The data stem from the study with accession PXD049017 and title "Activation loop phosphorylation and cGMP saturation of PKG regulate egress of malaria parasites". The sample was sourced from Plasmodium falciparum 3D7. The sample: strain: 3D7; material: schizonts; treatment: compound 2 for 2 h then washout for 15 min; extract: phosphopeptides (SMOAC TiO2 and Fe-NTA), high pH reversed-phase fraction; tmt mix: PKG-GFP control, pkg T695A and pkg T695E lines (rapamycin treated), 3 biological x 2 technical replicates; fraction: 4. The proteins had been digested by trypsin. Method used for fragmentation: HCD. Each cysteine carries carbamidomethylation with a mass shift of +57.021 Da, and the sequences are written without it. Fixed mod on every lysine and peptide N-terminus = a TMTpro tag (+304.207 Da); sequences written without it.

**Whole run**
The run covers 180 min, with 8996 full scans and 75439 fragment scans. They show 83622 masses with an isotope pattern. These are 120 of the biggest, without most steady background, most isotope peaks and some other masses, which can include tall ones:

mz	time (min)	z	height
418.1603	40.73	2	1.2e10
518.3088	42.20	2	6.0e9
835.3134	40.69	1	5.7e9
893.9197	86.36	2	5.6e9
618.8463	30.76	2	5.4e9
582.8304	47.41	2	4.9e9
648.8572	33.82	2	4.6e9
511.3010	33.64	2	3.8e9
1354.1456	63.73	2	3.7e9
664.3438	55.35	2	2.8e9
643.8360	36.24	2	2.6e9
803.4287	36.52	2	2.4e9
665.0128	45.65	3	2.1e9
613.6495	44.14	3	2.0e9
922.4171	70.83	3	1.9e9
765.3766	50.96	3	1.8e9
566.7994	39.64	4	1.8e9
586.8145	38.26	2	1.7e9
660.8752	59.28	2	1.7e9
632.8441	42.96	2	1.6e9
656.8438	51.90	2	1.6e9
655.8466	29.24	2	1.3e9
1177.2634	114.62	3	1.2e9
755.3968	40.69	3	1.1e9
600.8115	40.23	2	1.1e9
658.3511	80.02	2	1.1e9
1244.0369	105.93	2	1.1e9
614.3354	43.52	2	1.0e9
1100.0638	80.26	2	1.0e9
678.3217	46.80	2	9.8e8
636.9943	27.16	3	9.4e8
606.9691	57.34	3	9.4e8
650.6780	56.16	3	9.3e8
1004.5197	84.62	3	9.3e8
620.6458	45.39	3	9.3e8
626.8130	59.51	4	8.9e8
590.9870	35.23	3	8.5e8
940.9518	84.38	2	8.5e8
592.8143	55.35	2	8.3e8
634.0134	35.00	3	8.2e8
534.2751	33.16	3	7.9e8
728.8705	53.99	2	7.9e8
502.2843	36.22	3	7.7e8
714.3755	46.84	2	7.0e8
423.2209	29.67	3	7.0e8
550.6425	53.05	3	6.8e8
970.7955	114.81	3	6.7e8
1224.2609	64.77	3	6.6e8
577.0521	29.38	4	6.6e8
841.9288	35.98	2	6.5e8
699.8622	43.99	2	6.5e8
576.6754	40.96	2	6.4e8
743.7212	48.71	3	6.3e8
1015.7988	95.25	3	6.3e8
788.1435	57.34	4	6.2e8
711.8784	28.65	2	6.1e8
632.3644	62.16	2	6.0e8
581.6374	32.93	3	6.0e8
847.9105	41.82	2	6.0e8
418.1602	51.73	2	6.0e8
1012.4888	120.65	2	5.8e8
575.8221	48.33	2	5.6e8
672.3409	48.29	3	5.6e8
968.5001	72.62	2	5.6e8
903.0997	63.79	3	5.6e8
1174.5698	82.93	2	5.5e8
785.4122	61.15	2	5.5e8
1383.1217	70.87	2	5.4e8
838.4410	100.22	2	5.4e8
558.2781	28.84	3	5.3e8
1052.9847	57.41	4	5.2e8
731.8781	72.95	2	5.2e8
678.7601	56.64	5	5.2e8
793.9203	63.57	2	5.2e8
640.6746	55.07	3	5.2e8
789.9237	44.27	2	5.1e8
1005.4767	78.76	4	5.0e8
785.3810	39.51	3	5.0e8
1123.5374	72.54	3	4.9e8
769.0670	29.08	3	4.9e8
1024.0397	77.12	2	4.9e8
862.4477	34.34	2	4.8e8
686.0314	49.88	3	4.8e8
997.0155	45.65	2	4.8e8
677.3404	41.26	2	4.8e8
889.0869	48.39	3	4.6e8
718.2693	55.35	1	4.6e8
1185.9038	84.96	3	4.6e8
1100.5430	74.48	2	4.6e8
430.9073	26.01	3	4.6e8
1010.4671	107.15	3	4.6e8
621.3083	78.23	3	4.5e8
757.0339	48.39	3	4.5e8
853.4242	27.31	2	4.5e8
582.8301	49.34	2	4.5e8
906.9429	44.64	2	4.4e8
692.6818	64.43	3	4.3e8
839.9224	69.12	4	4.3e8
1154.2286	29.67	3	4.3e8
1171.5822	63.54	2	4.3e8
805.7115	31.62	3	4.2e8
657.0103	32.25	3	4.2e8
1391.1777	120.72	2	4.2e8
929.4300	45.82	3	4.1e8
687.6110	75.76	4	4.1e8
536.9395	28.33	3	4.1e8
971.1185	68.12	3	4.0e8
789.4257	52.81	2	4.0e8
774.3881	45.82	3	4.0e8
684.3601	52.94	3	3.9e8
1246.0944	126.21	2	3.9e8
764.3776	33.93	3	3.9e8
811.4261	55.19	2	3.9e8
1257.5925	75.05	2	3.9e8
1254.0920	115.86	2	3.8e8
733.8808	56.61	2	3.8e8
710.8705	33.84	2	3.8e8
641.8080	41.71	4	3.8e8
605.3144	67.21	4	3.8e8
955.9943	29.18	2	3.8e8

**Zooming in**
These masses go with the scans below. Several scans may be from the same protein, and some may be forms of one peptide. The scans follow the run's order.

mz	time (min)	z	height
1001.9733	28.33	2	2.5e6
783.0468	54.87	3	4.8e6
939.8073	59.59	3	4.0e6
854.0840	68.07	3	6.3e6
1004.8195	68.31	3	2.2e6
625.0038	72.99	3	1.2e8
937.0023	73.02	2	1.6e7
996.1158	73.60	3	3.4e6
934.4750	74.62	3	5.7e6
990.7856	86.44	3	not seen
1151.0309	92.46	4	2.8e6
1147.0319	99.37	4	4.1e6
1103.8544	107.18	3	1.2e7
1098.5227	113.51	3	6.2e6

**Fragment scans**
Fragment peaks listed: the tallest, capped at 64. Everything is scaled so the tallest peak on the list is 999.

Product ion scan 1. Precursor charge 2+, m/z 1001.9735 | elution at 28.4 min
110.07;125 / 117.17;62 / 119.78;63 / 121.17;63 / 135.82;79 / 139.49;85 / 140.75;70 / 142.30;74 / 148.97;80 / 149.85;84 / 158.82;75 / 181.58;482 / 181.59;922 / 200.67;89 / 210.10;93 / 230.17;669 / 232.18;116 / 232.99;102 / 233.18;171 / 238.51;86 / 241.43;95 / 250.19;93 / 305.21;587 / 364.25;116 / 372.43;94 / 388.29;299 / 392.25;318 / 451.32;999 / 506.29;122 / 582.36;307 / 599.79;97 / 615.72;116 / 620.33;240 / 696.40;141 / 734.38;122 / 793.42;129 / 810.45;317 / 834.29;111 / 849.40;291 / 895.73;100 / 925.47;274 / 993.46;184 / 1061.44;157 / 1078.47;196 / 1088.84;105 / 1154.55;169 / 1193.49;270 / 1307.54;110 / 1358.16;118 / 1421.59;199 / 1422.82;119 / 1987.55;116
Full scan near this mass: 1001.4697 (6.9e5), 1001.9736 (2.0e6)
Putative IDs:
* SNNNDNDDNNMK | very high
From: Uncharacterized protein (PF3D7_0710200, Q8IBY8)
Ions assigned:
tag ion: 305.21
a1+: 364.25
b1+: 392.25
y1+: 451.32
b2+: 506.29
y2+: 582.36
b3+: 620.33
y3+: 696.40
b4+: 734.38
y4-NH3+: 793.42
y4+: 810.45
b5+: 849.40
y5+: 925.47
precursor-NH3++: 993.46
b7-NH3+: 1061.44
b7+: 1078.47
y7+: 1154.55
b8+: 1193.49
b9+: 1307.54
b10+: 1421.59

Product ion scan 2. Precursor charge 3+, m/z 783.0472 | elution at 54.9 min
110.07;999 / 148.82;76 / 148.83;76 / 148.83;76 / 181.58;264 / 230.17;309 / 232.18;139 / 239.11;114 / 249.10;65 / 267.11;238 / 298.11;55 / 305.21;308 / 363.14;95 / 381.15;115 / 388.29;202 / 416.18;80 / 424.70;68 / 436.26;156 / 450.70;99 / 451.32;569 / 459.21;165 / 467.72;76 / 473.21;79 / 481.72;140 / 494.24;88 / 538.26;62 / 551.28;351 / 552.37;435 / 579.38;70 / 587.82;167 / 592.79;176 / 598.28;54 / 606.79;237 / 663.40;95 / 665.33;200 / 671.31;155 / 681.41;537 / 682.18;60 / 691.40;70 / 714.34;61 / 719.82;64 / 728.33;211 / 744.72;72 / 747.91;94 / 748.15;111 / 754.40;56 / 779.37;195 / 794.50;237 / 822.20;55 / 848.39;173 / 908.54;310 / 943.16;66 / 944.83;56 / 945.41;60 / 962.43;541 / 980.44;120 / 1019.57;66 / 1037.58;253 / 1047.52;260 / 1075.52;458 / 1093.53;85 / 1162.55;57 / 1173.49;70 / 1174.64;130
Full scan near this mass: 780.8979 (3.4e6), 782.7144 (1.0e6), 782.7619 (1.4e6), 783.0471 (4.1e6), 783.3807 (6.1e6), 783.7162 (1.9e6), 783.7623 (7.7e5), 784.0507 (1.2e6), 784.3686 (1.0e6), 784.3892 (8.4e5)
Putative IDs:
* MDNNS[Phospho]NIHENIETK | very high
From: Uncharacterized protein (PF3D7_0710200, Q8IBY8)
Ions assigned:
imm(H): 110.07
int HE-CO: 239.11
int HE-H2O: 249.10
int HE: 267.11
tag ion: 305.21
int HEN-H2O: 363.14
int HEN: 381.15
b1+: 436.26
y1+: 451.32
int NIHE: 494.24
b2+: 551.28
y2+: 552.37
y7++: 587.82
b8-H3PO4++: 606.79
y3-H2O+: 663.40
b3+: 665.33
b9-H3PO4++: 671.31
y3+: 681.41
b10-H3PO4++: 728.33
b4+: 779.37
y4+: 794.50
b5-H3PO4+: 848.39
y5+: 908.54
b6-H3PO4+: 962.43
y6-H2O+: 1019.57
y6+: 1037.58
b7-H3PO4+: 1075.52
b7+: 1173.49
y7+: 1174.64

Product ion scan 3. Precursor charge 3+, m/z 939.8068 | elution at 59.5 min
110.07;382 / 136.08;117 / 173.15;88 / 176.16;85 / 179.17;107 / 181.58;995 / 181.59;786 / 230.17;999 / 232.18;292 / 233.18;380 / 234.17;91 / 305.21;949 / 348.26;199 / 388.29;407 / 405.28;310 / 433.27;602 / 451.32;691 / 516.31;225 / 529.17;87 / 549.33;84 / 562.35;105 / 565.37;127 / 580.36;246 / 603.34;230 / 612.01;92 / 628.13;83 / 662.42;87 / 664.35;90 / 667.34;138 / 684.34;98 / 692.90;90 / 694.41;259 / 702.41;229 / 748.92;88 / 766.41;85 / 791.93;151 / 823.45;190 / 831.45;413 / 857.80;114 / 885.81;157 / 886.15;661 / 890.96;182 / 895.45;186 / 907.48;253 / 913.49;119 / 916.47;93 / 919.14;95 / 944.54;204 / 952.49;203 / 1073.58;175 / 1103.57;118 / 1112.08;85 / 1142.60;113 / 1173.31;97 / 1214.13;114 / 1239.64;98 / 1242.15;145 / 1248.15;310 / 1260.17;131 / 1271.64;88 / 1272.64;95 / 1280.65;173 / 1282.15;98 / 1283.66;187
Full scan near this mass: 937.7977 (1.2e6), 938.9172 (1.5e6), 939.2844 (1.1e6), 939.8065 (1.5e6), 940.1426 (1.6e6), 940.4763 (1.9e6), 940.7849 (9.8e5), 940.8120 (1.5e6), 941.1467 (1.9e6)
Putative IDs:
* QM[Oxidation]SVELES[Phospho]EKEENEK | very high
From: Uncharacterized protein (PF3D7_0710200, Q8IBY8)
Ions assigned:
tag ion: 305.21
a1+: 405.28
b1+: 433.27
y1+: 451.32
b2-CH4SO+: 516.31
y2-H2O+: 562.35
y2+: 580.36
b3-CH4SO+: 603.34
b3+: 667.34
y6++: 692.90
y3+: 694.41
b4-CH4SO+: 702.41
b4+: 766.41
y8-H3PO4++: 791.93
y4+: 823.45
b5-CH4SO+: 831.45
b5+: 895.45
b6-CH4SO+: 944.54
y5+: 952.49
b7-CH4SO+: 1073.58

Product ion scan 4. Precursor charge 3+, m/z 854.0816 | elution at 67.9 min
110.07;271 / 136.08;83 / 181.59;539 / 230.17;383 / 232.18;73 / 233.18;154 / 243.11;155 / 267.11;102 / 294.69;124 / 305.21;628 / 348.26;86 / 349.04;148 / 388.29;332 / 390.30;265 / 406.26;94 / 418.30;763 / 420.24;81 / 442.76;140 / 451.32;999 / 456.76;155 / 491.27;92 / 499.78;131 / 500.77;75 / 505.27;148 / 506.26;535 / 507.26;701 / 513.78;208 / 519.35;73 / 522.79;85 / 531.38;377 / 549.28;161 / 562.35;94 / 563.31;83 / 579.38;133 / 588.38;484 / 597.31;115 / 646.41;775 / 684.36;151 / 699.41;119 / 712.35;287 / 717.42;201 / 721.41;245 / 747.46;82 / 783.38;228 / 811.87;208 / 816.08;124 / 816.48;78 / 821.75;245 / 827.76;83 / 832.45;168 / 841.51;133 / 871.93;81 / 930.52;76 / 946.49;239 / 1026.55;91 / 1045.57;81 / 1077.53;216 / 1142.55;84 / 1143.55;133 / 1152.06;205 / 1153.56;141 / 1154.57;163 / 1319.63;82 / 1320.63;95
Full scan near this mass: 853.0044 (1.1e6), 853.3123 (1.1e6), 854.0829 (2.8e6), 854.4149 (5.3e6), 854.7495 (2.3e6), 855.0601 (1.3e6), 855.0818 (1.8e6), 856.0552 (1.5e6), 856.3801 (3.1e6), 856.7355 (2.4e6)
Putative IDs:
* IIDTS[Phospho]NNVNQMNDEHK | very high
From: Uncharacterized protein (PF3D7_0710200, Q8IBY8)
Ions assigned:
imm(H): 110.07
y2++: 294.69
tag ion: 305.21
a1+: 390.30
b1+: 418.30
y1+: 451.32
b2+: 531.38
y2+: 588.38
b3+: 646.41
y3-H2O+: 699.41
y3+: 717.42
b4+: 747.46
b5-H3PO4+: 816.48
y4+: 832.45
b6-H3PO4+: 930.52
y5+: 946.49
y6+: 1077.53
b7+: 1142.55
y8+: 1319.63
y8+ isotope: 1320.63

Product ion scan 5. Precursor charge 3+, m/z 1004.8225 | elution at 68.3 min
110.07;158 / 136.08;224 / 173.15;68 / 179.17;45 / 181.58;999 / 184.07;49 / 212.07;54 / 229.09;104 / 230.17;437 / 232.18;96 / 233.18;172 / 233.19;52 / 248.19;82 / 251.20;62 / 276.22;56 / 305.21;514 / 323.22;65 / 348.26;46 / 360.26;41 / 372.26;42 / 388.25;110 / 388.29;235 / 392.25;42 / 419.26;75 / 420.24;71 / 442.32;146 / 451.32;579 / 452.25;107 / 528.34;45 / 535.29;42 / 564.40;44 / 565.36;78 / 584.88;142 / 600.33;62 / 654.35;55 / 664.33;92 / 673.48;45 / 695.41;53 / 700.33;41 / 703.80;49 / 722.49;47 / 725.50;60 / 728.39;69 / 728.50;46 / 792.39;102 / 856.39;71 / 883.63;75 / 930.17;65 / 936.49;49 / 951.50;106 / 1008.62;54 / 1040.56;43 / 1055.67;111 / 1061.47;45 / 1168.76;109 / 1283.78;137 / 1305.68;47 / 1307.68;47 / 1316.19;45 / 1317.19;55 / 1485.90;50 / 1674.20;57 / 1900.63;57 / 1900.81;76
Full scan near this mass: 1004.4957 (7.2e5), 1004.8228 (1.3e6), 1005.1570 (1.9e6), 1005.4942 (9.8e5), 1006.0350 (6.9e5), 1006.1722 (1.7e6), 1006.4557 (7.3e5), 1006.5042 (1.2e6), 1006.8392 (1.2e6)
Putative IDs:
* M[Oxidation]M[Oxidation]EQTS[Phospho]DYNNVDLGDKK | low
* M[Oxidation]M[Oxidation]EQT[Phospho]SDYNNVDLGDKK | very low
* M[Oxidation]M[Oxidation]EQTSDY[Phospho]NNVDLGDKK | very low
The site of the modification is ambiguous.
From: Uncharacterized protein (PF3D7_0710200, Q8IBY8)
Ions assigned under the best match:
imm(Y): 136.08
tag ion: 305.21
y2++: 442.32
y1+: 451.32
b1+: 452.25
y4++: 528.34
b2-CH4SO+: 535.29
y5++: 584.88
b3-CH4SO+: 664.33
a3+: 700.33
b4-CH4SO+: 792.39
b4+: 856.39
y2+: 883.63
y4+: 1055.67
y5+: 1168.76
y6+: 1283.78

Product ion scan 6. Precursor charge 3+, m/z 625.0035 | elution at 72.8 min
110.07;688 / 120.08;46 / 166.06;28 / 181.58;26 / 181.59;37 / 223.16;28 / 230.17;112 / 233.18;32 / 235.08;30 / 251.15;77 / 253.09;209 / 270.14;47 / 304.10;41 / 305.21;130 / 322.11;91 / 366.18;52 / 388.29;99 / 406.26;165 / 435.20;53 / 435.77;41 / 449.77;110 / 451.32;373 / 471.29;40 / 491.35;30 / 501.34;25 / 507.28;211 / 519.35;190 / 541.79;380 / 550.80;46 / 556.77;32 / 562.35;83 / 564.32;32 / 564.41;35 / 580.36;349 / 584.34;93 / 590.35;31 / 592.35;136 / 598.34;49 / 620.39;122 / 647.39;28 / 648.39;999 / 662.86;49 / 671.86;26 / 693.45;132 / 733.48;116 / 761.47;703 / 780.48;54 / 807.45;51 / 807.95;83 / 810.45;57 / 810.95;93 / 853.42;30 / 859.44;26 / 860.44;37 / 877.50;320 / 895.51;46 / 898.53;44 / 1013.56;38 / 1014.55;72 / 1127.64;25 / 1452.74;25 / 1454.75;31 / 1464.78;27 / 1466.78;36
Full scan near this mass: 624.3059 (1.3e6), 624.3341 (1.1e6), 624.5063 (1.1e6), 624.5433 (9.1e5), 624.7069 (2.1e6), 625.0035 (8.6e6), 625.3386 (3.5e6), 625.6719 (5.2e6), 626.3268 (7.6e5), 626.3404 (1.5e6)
Putative IDs:
* TLELHDS[Phospho]IEK | very high
From: Uncharacterized protein (PF3D7_0710200, Q8IBY8)
Ions assigned:
imm(H): 110.07
int LH-CO: 223.16
int LH: 251.15
int HD: 253.09
tag ion: 305.21
int LHD: 366.18
b1+: 406.26
b5++: 449.77
y1+: 451.32
a2+: 491.35
b2-H2O+: 501.34
b6++: 507.28
b2+: 519.35
b7-H3PO4++: 541.79
y6++: 556.77
y2-H2O+: 562.35
y7-H3PO4++: 564.32
y2+: 580.36
precursor-H3PO4+++: 592.35
b8-H3PO4++: 598.34
a3+: 620.39
b3+: 648.39
b9-H3PO4++: 662.86
y3+: 693.45
a4+: 733.48
b4+: 761.47
y4+: 860.44
y5-H3PO4+: 877.50
b5+: 898.53
b6+: 1013.56
y6-H3PO4+: 1014.55
y7-H3PO4+: 1127.64

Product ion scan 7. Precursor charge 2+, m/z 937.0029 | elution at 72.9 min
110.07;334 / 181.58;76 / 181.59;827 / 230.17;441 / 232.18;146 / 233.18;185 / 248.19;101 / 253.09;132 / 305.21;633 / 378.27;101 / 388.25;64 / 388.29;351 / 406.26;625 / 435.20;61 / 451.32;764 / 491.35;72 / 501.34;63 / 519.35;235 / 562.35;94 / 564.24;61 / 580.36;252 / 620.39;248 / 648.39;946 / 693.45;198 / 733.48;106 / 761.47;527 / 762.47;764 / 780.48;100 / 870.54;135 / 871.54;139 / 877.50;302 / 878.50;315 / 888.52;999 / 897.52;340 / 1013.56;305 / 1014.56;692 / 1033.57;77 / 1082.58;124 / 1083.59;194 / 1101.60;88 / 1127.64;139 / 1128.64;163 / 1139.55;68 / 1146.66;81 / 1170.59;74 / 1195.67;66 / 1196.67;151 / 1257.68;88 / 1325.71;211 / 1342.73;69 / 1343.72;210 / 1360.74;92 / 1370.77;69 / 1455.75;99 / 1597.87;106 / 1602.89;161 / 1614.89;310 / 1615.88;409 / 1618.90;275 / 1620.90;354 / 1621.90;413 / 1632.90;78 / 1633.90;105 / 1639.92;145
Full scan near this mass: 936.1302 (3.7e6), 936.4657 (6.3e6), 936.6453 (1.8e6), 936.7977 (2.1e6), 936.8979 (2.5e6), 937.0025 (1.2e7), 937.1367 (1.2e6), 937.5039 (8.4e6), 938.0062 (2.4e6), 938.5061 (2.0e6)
Same neutral mass as scan 6, at another charge and at about the same time. The peaks in common include scan 6's b1+, b2+, b3+, b4+, b6+, y1+, y2+ and y3+.
Putative IDs:
* TLELHDS[Phospho]IEK | very high
From: Uncharacterized protein (PF3D7_0710200, Q8IBY8)
Ions assigned:
imm(H): 110.07
int HD: 253.09
tag ion: 305.21
a1+: 378.27
b1+: 406.26
y1+: 451.32
a2+: 491.35
b2-H2O+: 501.34
b2+: 519.35
y2-H2O+: 562.35
y2+: 580.36
a3+: 620.39
b3+: 648.39
y3+: 693.45
a4+: 733.48
b4+: 761.47
y4-H3PO4+: 762.47
y5-H3PO4+: 877.50
y5-H3PO4+ isotope: 878.50
b6+: 1013.56
y6-H3PO4+: 1014.56
b7-H3PO4+: 1082.58
y7-H3PO4+: 1127.64
y7-H3PO4+ isotope: 1128.64
b8-H3PO4+: 1195.67

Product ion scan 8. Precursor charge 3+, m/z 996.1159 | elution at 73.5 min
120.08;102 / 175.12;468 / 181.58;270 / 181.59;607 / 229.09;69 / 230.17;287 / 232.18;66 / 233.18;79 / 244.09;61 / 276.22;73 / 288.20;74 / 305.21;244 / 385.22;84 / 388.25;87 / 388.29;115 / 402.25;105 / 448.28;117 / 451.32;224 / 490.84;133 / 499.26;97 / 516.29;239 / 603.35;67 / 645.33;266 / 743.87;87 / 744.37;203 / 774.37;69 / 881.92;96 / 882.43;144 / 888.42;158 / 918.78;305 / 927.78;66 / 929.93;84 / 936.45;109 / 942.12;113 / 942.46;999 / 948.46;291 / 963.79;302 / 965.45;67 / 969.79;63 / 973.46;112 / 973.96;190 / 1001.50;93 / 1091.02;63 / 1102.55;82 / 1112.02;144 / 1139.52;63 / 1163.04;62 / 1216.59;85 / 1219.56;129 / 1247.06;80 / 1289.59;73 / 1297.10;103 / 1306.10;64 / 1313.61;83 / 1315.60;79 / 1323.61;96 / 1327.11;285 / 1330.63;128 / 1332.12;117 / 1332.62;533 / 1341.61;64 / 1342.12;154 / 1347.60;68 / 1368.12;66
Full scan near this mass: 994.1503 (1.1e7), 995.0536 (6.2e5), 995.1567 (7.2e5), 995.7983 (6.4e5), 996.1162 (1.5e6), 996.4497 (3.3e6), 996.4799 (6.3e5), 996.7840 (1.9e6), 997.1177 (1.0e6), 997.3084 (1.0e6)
Putative IDs:
* M[Oxidation]NTFENS[Phospho]FERNNTLNEENNLR | moderate
* M[Oxidation]NT[Phospho]FENSFERNNTLNEENNLR | very low
The site of the modification is ambiguous.
From: Uncharacterized protein (PF3D7_0710200, Q8IBY8)
Ions assigned under the best match:
imm(F): 120.08
y1+: 175.12
y2+: 288.20
tag ion: 305.21
y3-NH3+: 385.22
y3+: 402.25
y4-NH3+: 499.26
y4+: 516.29
b3-CH4SO+: 603.35
y5+: 645.33
y12++: 743.87
y6+: 774.37
y14++: 881.92
y14++ isotope: 882.43
y7+: 888.42
y16-H3PO4++: 973.46
y16-H3PO4++ isotope: 973.96
y8+: 1001.50
y9+: 1102.55
y10+: 1216.59
y11-NH3+: 1313.61
y11+: 1330.63

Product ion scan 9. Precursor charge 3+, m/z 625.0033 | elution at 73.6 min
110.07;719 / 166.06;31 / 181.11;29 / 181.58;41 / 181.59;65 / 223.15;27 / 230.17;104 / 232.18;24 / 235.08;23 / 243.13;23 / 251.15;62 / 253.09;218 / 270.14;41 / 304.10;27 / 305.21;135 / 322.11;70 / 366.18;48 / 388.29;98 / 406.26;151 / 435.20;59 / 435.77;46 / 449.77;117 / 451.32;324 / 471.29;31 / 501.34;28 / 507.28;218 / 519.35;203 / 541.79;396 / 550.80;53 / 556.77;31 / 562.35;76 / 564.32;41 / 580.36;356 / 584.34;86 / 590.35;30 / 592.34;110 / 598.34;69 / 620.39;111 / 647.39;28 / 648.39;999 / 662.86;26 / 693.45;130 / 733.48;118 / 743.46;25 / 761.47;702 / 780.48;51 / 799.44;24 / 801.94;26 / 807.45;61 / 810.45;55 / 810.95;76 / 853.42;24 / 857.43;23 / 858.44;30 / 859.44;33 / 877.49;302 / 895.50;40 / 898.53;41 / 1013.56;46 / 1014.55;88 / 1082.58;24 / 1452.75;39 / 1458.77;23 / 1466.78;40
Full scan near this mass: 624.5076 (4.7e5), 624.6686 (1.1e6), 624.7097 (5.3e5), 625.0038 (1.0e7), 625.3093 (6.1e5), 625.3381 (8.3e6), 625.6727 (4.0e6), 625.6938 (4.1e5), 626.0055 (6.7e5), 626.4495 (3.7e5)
Same precursor as scan 6. The peaks in common include that scan's b5+, b5++, b6+, b6++, y1+, y2+, y3+ and y6++.
Putative IDs:
* TLELHDS[Phospho]IEK | very high
From: Uncharacterized protein (PF3D7_0710200, Q8IBY8)
Ions assigned:
imm(H): 110.07
int LH-CO: 223.15
int LE: 243.13
int LH: 251.15
int HD: 253.09
tag ion: 305.21
int LHD: 366.18
b1+: 406.26
b5++: 449.77
y1+: 451.32
b2-H2O+: 501.34
b6++: 507.28
b2+: 519.35
b7-H3PO4++: 541.79
y6++: 556.77
y2-H2O+: 562.35
y7-H3PO4++: 564.32
y2+: 580.36
precursor-H3PO4+++: 592.34
b8-H3PO4++: 598.34
a3+: 620.39
b3+: 648.39
b9-H3PO4++: 662.86
y3+: 693.45
a4+: 733.48
b4-H2O+: 743.46
b4+: 761.47
y5-H3PO4+: 877.49
b5+: 898.53
b6+: 1013.56
y6-H3PO4+: 1014.55
b7-H3PO4+: 1082.58

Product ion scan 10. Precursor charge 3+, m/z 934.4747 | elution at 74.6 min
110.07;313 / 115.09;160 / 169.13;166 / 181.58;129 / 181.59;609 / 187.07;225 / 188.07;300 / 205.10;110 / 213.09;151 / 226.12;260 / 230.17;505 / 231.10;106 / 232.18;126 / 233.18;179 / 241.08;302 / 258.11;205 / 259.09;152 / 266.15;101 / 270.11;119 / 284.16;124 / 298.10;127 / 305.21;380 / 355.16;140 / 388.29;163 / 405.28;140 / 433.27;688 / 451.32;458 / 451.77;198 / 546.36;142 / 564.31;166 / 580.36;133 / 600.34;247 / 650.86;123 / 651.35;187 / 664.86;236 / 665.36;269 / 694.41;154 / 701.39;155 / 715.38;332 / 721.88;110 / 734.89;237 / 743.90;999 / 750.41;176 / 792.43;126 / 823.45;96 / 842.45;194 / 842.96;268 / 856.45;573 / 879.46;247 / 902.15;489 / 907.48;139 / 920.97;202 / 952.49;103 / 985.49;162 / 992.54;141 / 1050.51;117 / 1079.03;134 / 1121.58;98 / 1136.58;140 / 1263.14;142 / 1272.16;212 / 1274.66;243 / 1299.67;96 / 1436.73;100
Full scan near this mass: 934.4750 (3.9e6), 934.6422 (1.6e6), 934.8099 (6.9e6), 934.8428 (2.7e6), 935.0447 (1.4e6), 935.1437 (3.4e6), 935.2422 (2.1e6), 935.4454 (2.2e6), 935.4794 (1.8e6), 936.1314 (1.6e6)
Relative to scan 3, this peptide measures about 16.00 Da lighter. Recurring here: scan 3's b1+, y1+, y2+, y3+, y4+ and y5+. Moved by the same mass: that scan's b3+ to 651.35, b4+ to 750.41, b5+ to 879.46.
Putative IDs:
* QMSVELES[Phospho]EKEENEK | very high
From: Uncharacterized protein (PF3D7_0710200, Q8IBY8)
Ions assigned:
tag ion: 305.21
a1+: 405.28
b1+: 433.27
y1+: 451.32
b2+: 564.31
y2+: 580.36
b3+: 651.35
y3+: 694.41
b4+: 750.41
y4+: 823.45
y9-H3PO4++: 856.45
b5+: 879.46
y5+: 952.49
b6+: 992.54
b7+: 1121.58

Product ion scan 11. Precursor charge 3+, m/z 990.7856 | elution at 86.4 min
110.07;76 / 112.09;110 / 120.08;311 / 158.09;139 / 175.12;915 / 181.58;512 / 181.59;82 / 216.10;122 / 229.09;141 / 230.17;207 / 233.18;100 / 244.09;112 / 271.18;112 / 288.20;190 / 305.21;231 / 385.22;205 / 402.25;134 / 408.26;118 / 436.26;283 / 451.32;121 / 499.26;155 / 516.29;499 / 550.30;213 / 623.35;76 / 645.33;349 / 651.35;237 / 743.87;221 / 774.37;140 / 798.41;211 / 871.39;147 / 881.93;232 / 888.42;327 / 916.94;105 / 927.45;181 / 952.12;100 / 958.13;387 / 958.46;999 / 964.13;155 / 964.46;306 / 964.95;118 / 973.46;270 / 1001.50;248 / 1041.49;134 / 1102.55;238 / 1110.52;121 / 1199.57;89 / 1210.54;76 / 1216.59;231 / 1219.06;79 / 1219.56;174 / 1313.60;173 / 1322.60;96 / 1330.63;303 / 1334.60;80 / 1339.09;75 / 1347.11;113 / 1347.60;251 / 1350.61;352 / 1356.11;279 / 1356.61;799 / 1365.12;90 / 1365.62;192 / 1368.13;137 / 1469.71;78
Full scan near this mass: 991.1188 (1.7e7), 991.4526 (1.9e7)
Putative IDs:
* MNTFENS[Phospho]FERNNTLNEENNLR | very high
From: Uncharacterized protein (PF3D7_0710200, Q8IBY8)
Ions assigned:
imm(R-NH3): 112.09
imm(F): 120.08
y1-NH3+: 158.09
y1+: 175.12
int NT: 216.10
int NN: 229.09
int EN: 244.09
y2-NH3+: 271.18
y2+: 288.20
tag ion: 305.21
y3-NH3+: 385.22
y3+: 402.25
a1+: 408.26
b1+: 436.26
y4-NH3+: 499.26
y4+: 516.29
b2+: 550.30
a3+: 623.35
y5+: 645.33
b3+: 651.35
y12++: 743.87
y6+: 774.37
b4+: 798.41
y7-NH3+: 871.39
y14++: 881.93
y7+: 888.42
b5+: 927.45
precursor-H3PO4+++: 958.13
precursor-H3PO4+++ isotope: 958.46
y16-H3PO4++: 973.46
y8+: 1001.50
b6+: 1041.49
y9+: 1102.55
b7-H3PO4+: 1110.52
y10-NH3+: 1199.57
y10+: 1216.59
y20-H3PO4++: 1219.06
y20-H3PO4++ isotope: 1219.56
y11-NH3+: 1313.60
y11+: 1330.63
y12-NH3+: 1469.71

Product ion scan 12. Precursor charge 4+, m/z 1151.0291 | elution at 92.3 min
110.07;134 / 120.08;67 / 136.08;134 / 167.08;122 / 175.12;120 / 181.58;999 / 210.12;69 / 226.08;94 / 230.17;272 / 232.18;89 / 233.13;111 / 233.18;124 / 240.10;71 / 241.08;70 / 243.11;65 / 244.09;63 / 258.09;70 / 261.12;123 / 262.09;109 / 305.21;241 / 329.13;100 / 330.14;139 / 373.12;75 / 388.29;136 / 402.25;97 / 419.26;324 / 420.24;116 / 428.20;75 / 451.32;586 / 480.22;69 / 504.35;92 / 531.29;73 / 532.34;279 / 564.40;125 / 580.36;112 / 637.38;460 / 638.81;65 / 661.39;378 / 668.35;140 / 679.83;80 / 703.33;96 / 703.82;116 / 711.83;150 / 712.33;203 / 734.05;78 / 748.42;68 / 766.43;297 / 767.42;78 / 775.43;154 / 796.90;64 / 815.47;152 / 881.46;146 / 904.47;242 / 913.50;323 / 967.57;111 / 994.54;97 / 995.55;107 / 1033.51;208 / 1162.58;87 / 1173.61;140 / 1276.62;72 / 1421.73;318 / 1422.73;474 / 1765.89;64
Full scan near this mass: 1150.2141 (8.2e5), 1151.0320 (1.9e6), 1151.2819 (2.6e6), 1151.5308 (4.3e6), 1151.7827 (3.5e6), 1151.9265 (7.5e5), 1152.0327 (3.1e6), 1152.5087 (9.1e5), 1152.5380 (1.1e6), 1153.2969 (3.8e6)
Putative IDs:
* NIENEEQNM[Oxidation]LINS[Phospho]EIENDGNHNEVPCAVINVHENIR | high
From: Uncharacterized protein (PF3D7_0710200, Q8IBY8)
Ions assigned:
imm(H): 110.07
y1+: 175.12
tag ion: 305.21
int PCA: 329.13
y3+: 402.25
b1+: 419.26
int VPCA: 428.20
int HNEV: 480.22
a2+: 504.35
y4+: 531.29
b2+: 532.34
b3+: 661.39
y5+: 668.35
y6+: 767.42
b4+: 775.43
y7+: 881.46
b5+: 904.47
y8+: 994.54
y8+ isotope: 995.55
b6+: 1033.51
y12+: 1421.73
y12+ isotope: 1422.73

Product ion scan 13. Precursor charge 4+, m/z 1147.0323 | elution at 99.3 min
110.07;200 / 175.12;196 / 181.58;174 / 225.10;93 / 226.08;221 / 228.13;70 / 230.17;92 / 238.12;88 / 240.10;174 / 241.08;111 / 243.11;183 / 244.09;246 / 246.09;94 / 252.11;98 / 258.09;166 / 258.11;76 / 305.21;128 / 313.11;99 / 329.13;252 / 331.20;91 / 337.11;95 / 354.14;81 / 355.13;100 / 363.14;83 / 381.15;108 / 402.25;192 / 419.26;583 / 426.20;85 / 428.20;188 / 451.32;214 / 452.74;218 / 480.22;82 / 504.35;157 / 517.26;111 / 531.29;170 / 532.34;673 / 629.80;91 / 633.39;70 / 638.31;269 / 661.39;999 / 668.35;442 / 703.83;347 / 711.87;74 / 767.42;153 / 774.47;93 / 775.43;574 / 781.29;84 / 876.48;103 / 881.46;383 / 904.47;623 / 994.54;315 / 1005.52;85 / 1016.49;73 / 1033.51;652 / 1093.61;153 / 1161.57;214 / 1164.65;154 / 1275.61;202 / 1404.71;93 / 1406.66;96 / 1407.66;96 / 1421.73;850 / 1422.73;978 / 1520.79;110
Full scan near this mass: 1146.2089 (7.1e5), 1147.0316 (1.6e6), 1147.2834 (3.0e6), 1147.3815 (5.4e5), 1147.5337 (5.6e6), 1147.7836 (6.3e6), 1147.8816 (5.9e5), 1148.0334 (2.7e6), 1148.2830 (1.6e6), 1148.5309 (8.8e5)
Against scan 12, this peptide measures about 15.99 Da lighter. Shared peaks include scan 12's y1+, y3+, y4+, y5+, y6+, y7+, y8+ and y12+.
Putative IDs:
* NIENEEQNMLINS[Phospho]EIENDGNHNEVPCAVINVHENIR | very high
From: Uncharacterized protein (PF3D7_0710200, Q8IBY8)
Ions assigned:
imm(H): 110.07
y1+: 175.12
int EN-H2O: 226.08
int IN: 228.13
int EQ-H2O: 240.10
int QN: 243.11
int EN: 244.09
int NM: 246.09
int NH: 252.11
int PC: 258.09
int EQ: 258.11
tag ion: 305.21
int PCA: 329.13
int HNE-H2O: 363.14
int HNE: 381.15
y3+: 402.25
b1+: 419.26
int VPCA: 428.20
int HNEV: 480.22
a2+: 504.35
y4+: 531.29
b2+: 532.34
a3+: 633.39
b3+: 661.39
y5+: 668.35
y6+: 767.42
b4+: 775.43
a5+: 876.48
y7+: 881.46
b5+: 904.47
y8+: 994.54
a6+: 1005.52
b6-NH3+: 1016.49
b6+: 1033.51
y9+: 1093.61
b7+: 1161.57
y10+: 1164.65
b8+: 1275.61
y12-NH3+: 1404.71
b9+: 1406.66
b9+ isotope: 1407.66
y12+: 1421.73
y12+ isotope: 1422.73
y13+: 1520.79

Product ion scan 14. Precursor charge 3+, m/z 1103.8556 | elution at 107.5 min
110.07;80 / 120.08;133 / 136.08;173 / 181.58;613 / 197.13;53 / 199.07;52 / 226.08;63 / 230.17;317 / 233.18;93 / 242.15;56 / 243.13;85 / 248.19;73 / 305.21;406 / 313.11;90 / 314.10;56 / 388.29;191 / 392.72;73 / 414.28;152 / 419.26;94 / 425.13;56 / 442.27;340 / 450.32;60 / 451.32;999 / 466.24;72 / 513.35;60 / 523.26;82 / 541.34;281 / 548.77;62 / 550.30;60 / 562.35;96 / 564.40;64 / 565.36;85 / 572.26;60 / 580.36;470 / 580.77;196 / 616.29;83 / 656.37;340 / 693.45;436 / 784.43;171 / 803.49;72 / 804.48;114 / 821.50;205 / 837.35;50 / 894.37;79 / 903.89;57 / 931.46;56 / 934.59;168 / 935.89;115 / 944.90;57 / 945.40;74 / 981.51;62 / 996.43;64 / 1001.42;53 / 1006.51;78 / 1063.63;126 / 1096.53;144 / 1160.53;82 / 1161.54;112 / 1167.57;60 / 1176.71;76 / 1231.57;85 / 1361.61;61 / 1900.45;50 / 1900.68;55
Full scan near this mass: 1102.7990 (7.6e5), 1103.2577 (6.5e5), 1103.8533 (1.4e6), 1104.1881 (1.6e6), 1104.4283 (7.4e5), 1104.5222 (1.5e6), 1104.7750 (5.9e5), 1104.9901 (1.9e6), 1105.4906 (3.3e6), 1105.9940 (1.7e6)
Putative IDs:
* HVDQM[Oxidation]NDAES[Phospho]EDNTFLELQLEK | very high
From: Uncharacterized protein (PF3D7_0710200, Q8IBY8)
Ions assigned:
imm(H): 110.07
imm(F): 120.08
int LQ: 242.15
int LE: 243.13
tag ion: 305.21
b4++: 392.72
a1+: 414.28
b1+: 442.27
y1+: 451.32
b5++: 466.24
a2+: 513.35
b6++: 523.26
b2+: 541.34
y2-H2O+: 562.35
b7-NH3++: 572.26
y2+: 580.36
b7++: 580.77
b8++: 616.29
b3+: 656.37
y3+: 693.45
b4+: 784.43
y4-H2O+: 803.49
y4-NH3+: 804.48
y4+: 821.50
b12-H3PO4++: 837.35
b13-H3PO4++: 894.37
b5+: 931.46
y5+: 934.59
b14-H3PO4++: 944.90
b14-H3PO4++ isotope: 945.40
b6-CH4SO+: 981.51
y6+: 1063.63
b7-CH4SO+: 1096.53
b7+: 1160.53
b7+ isotope: 1161.54
b8-CH4SO+: 1167.57
y7+: 1176.71
b8+: 1231.57

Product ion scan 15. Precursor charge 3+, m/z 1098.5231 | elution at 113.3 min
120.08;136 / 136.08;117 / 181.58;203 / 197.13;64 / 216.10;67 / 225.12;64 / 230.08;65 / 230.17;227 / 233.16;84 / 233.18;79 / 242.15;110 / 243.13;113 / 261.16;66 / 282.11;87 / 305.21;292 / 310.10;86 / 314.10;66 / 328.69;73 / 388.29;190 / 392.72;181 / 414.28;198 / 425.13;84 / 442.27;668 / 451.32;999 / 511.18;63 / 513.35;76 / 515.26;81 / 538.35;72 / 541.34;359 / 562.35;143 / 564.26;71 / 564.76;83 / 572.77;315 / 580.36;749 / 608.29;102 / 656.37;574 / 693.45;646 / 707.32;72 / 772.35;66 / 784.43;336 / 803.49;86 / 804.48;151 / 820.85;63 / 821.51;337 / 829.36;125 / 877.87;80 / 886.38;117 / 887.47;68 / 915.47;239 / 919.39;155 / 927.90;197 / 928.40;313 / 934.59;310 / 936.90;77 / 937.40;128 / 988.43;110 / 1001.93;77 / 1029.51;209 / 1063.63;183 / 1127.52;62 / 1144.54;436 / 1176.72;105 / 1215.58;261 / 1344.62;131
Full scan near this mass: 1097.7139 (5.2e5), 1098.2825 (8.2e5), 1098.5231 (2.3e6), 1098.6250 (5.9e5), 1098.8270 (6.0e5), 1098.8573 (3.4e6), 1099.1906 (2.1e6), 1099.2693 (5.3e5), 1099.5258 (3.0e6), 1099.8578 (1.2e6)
Relative to scan 14, this peptide measures about 16.00 Da lighter. The peaks in common include that scan's b4++, y1+, y2+, y3+, y4+, y5+, y6+ and y7+. Moved by the same mass, divided by the ion's charge: scan 14's b5+ to 915.47, b6++ to 515.26, b7+ to 1144.54, b7++ to 572.77, b8+ to 1215.58.
Putative IDs:
* HVDQMNDAES[Phospho]EDNTFLELQLEK | very high
From: Uncharacterized protein (PF3D7_0710200, Q8IBY8)
Ions assigned:
imm(F): 120.08
int NT: 216.10
int LE-H2O: 225.12
int ND: 230.08
int FL-CO: 233.16
int LQ: 242.15
int LE: 243.13
int FL: 261.16
tag ion: 305.21
b3++: 328.69
b4++: 392.72
a1+: 414.28
b1+: 442.27
y1+: 451.32
a2+: 513.35
b6++: 515.26
b2+: 541.34
y2-H2O+: 562.35
b7-NH3++: 564.26
b7-NH3++ isotope: 564.76
b7++: 572.77
y2+: 580.36
b8++: 608.29
b3+: 656.37
y3+: 693.45
b10-H3PO4++: 707.32
b4+: 784.43
y4-H2O+: 803.49
y4-NH3+: 804.48
y4+: 821.51
b12-H3PO4++: 829.36
b13-H3PO4++: 886.38
a5+: 887.47
b5+: 915.47
y5+: 934.59
b14-H3PO4++: 936.90
b14-H3PO4++ isotope: 937.40
b6+: 1029.51
y6+: 1063.63
b7-NH3+: 1127.52
b7+: 1144.54
y7+: 1176.72
b8+: 1215.58
b9+: 1344.62

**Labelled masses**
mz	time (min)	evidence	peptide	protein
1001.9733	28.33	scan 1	SNNNDNDDNNMK	Uncharacterized protein (Q8IBY8)
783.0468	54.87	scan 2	MDNNS[Phospho]NIHENIETK	Uncharacterized protein (Q8IBY8)
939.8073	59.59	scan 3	QM[Oxidation]SVELES[Phospho]EKEENEK	Uncharacterized protein (Q8IBY8)
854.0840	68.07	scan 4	IIDTS[Phospho]NNVNQMNDEHK	Uncharacterized protein (Q8IBY8)
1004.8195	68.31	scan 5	M[Oxidation]M[Oxidation]EQTS[Phospho]DYNNVDLGDKK (site uncertain)	Uncharacterized protein (Q8IBY8)
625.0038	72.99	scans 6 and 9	TLELHDS[Phospho]IEK	Uncharacterized protein (Q8IBY8)
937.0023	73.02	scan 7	TLELHDS[Phospho]IEK	Uncharacterized protein (Q8IBY8)
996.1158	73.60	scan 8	M[Oxidation]NTFENS[Phospho]FERNNTLNEENNLR (site uncertain)	Uncharacterized protein (Q8IBY8)
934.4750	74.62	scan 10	QMSVELES[Phospho]EKEENEK	Uncharacterized protein (Q8IBY8)
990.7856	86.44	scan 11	MNTFENS[Phospho]FERNNTLNEENNLR	Uncharacterized protein (Q8IBY8)
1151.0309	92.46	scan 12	NIENEEQNM[Oxidation]LINS[Phospho]EIENDGNHNEVPCAVINVHENIR	Uncharacterized protein (Q8IBY8)
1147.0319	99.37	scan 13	NIENEEQNMLINS[Phospho]EIENDGNHNEVPCAVINVHENIR	Uncharacterized protein (Q8IBY8)
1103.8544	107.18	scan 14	HVDQM[Oxidation]NDAES[Phospho]EDNTFLELQLEK	Uncharacterized protein (Q8IBY8)
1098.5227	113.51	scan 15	HVDQMNDAES[Phospho]EDNTFLELQLEK	Uncharacterized protein (Q8IBY8)

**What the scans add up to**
- Scans 1, 2, 3, 4, 5, 6, 7, 8, 9, 10, 11, 12, 13, 14 and 15: 9 peptides of Uncharacterized protein (PF3D7_0710200, Q8IBY8). These scans cover residues 206-222, 1611-1648, 2215-2229, 2463-2474, 2753-2788, 2795-2808 and 2810-2840 of its 2910 residues.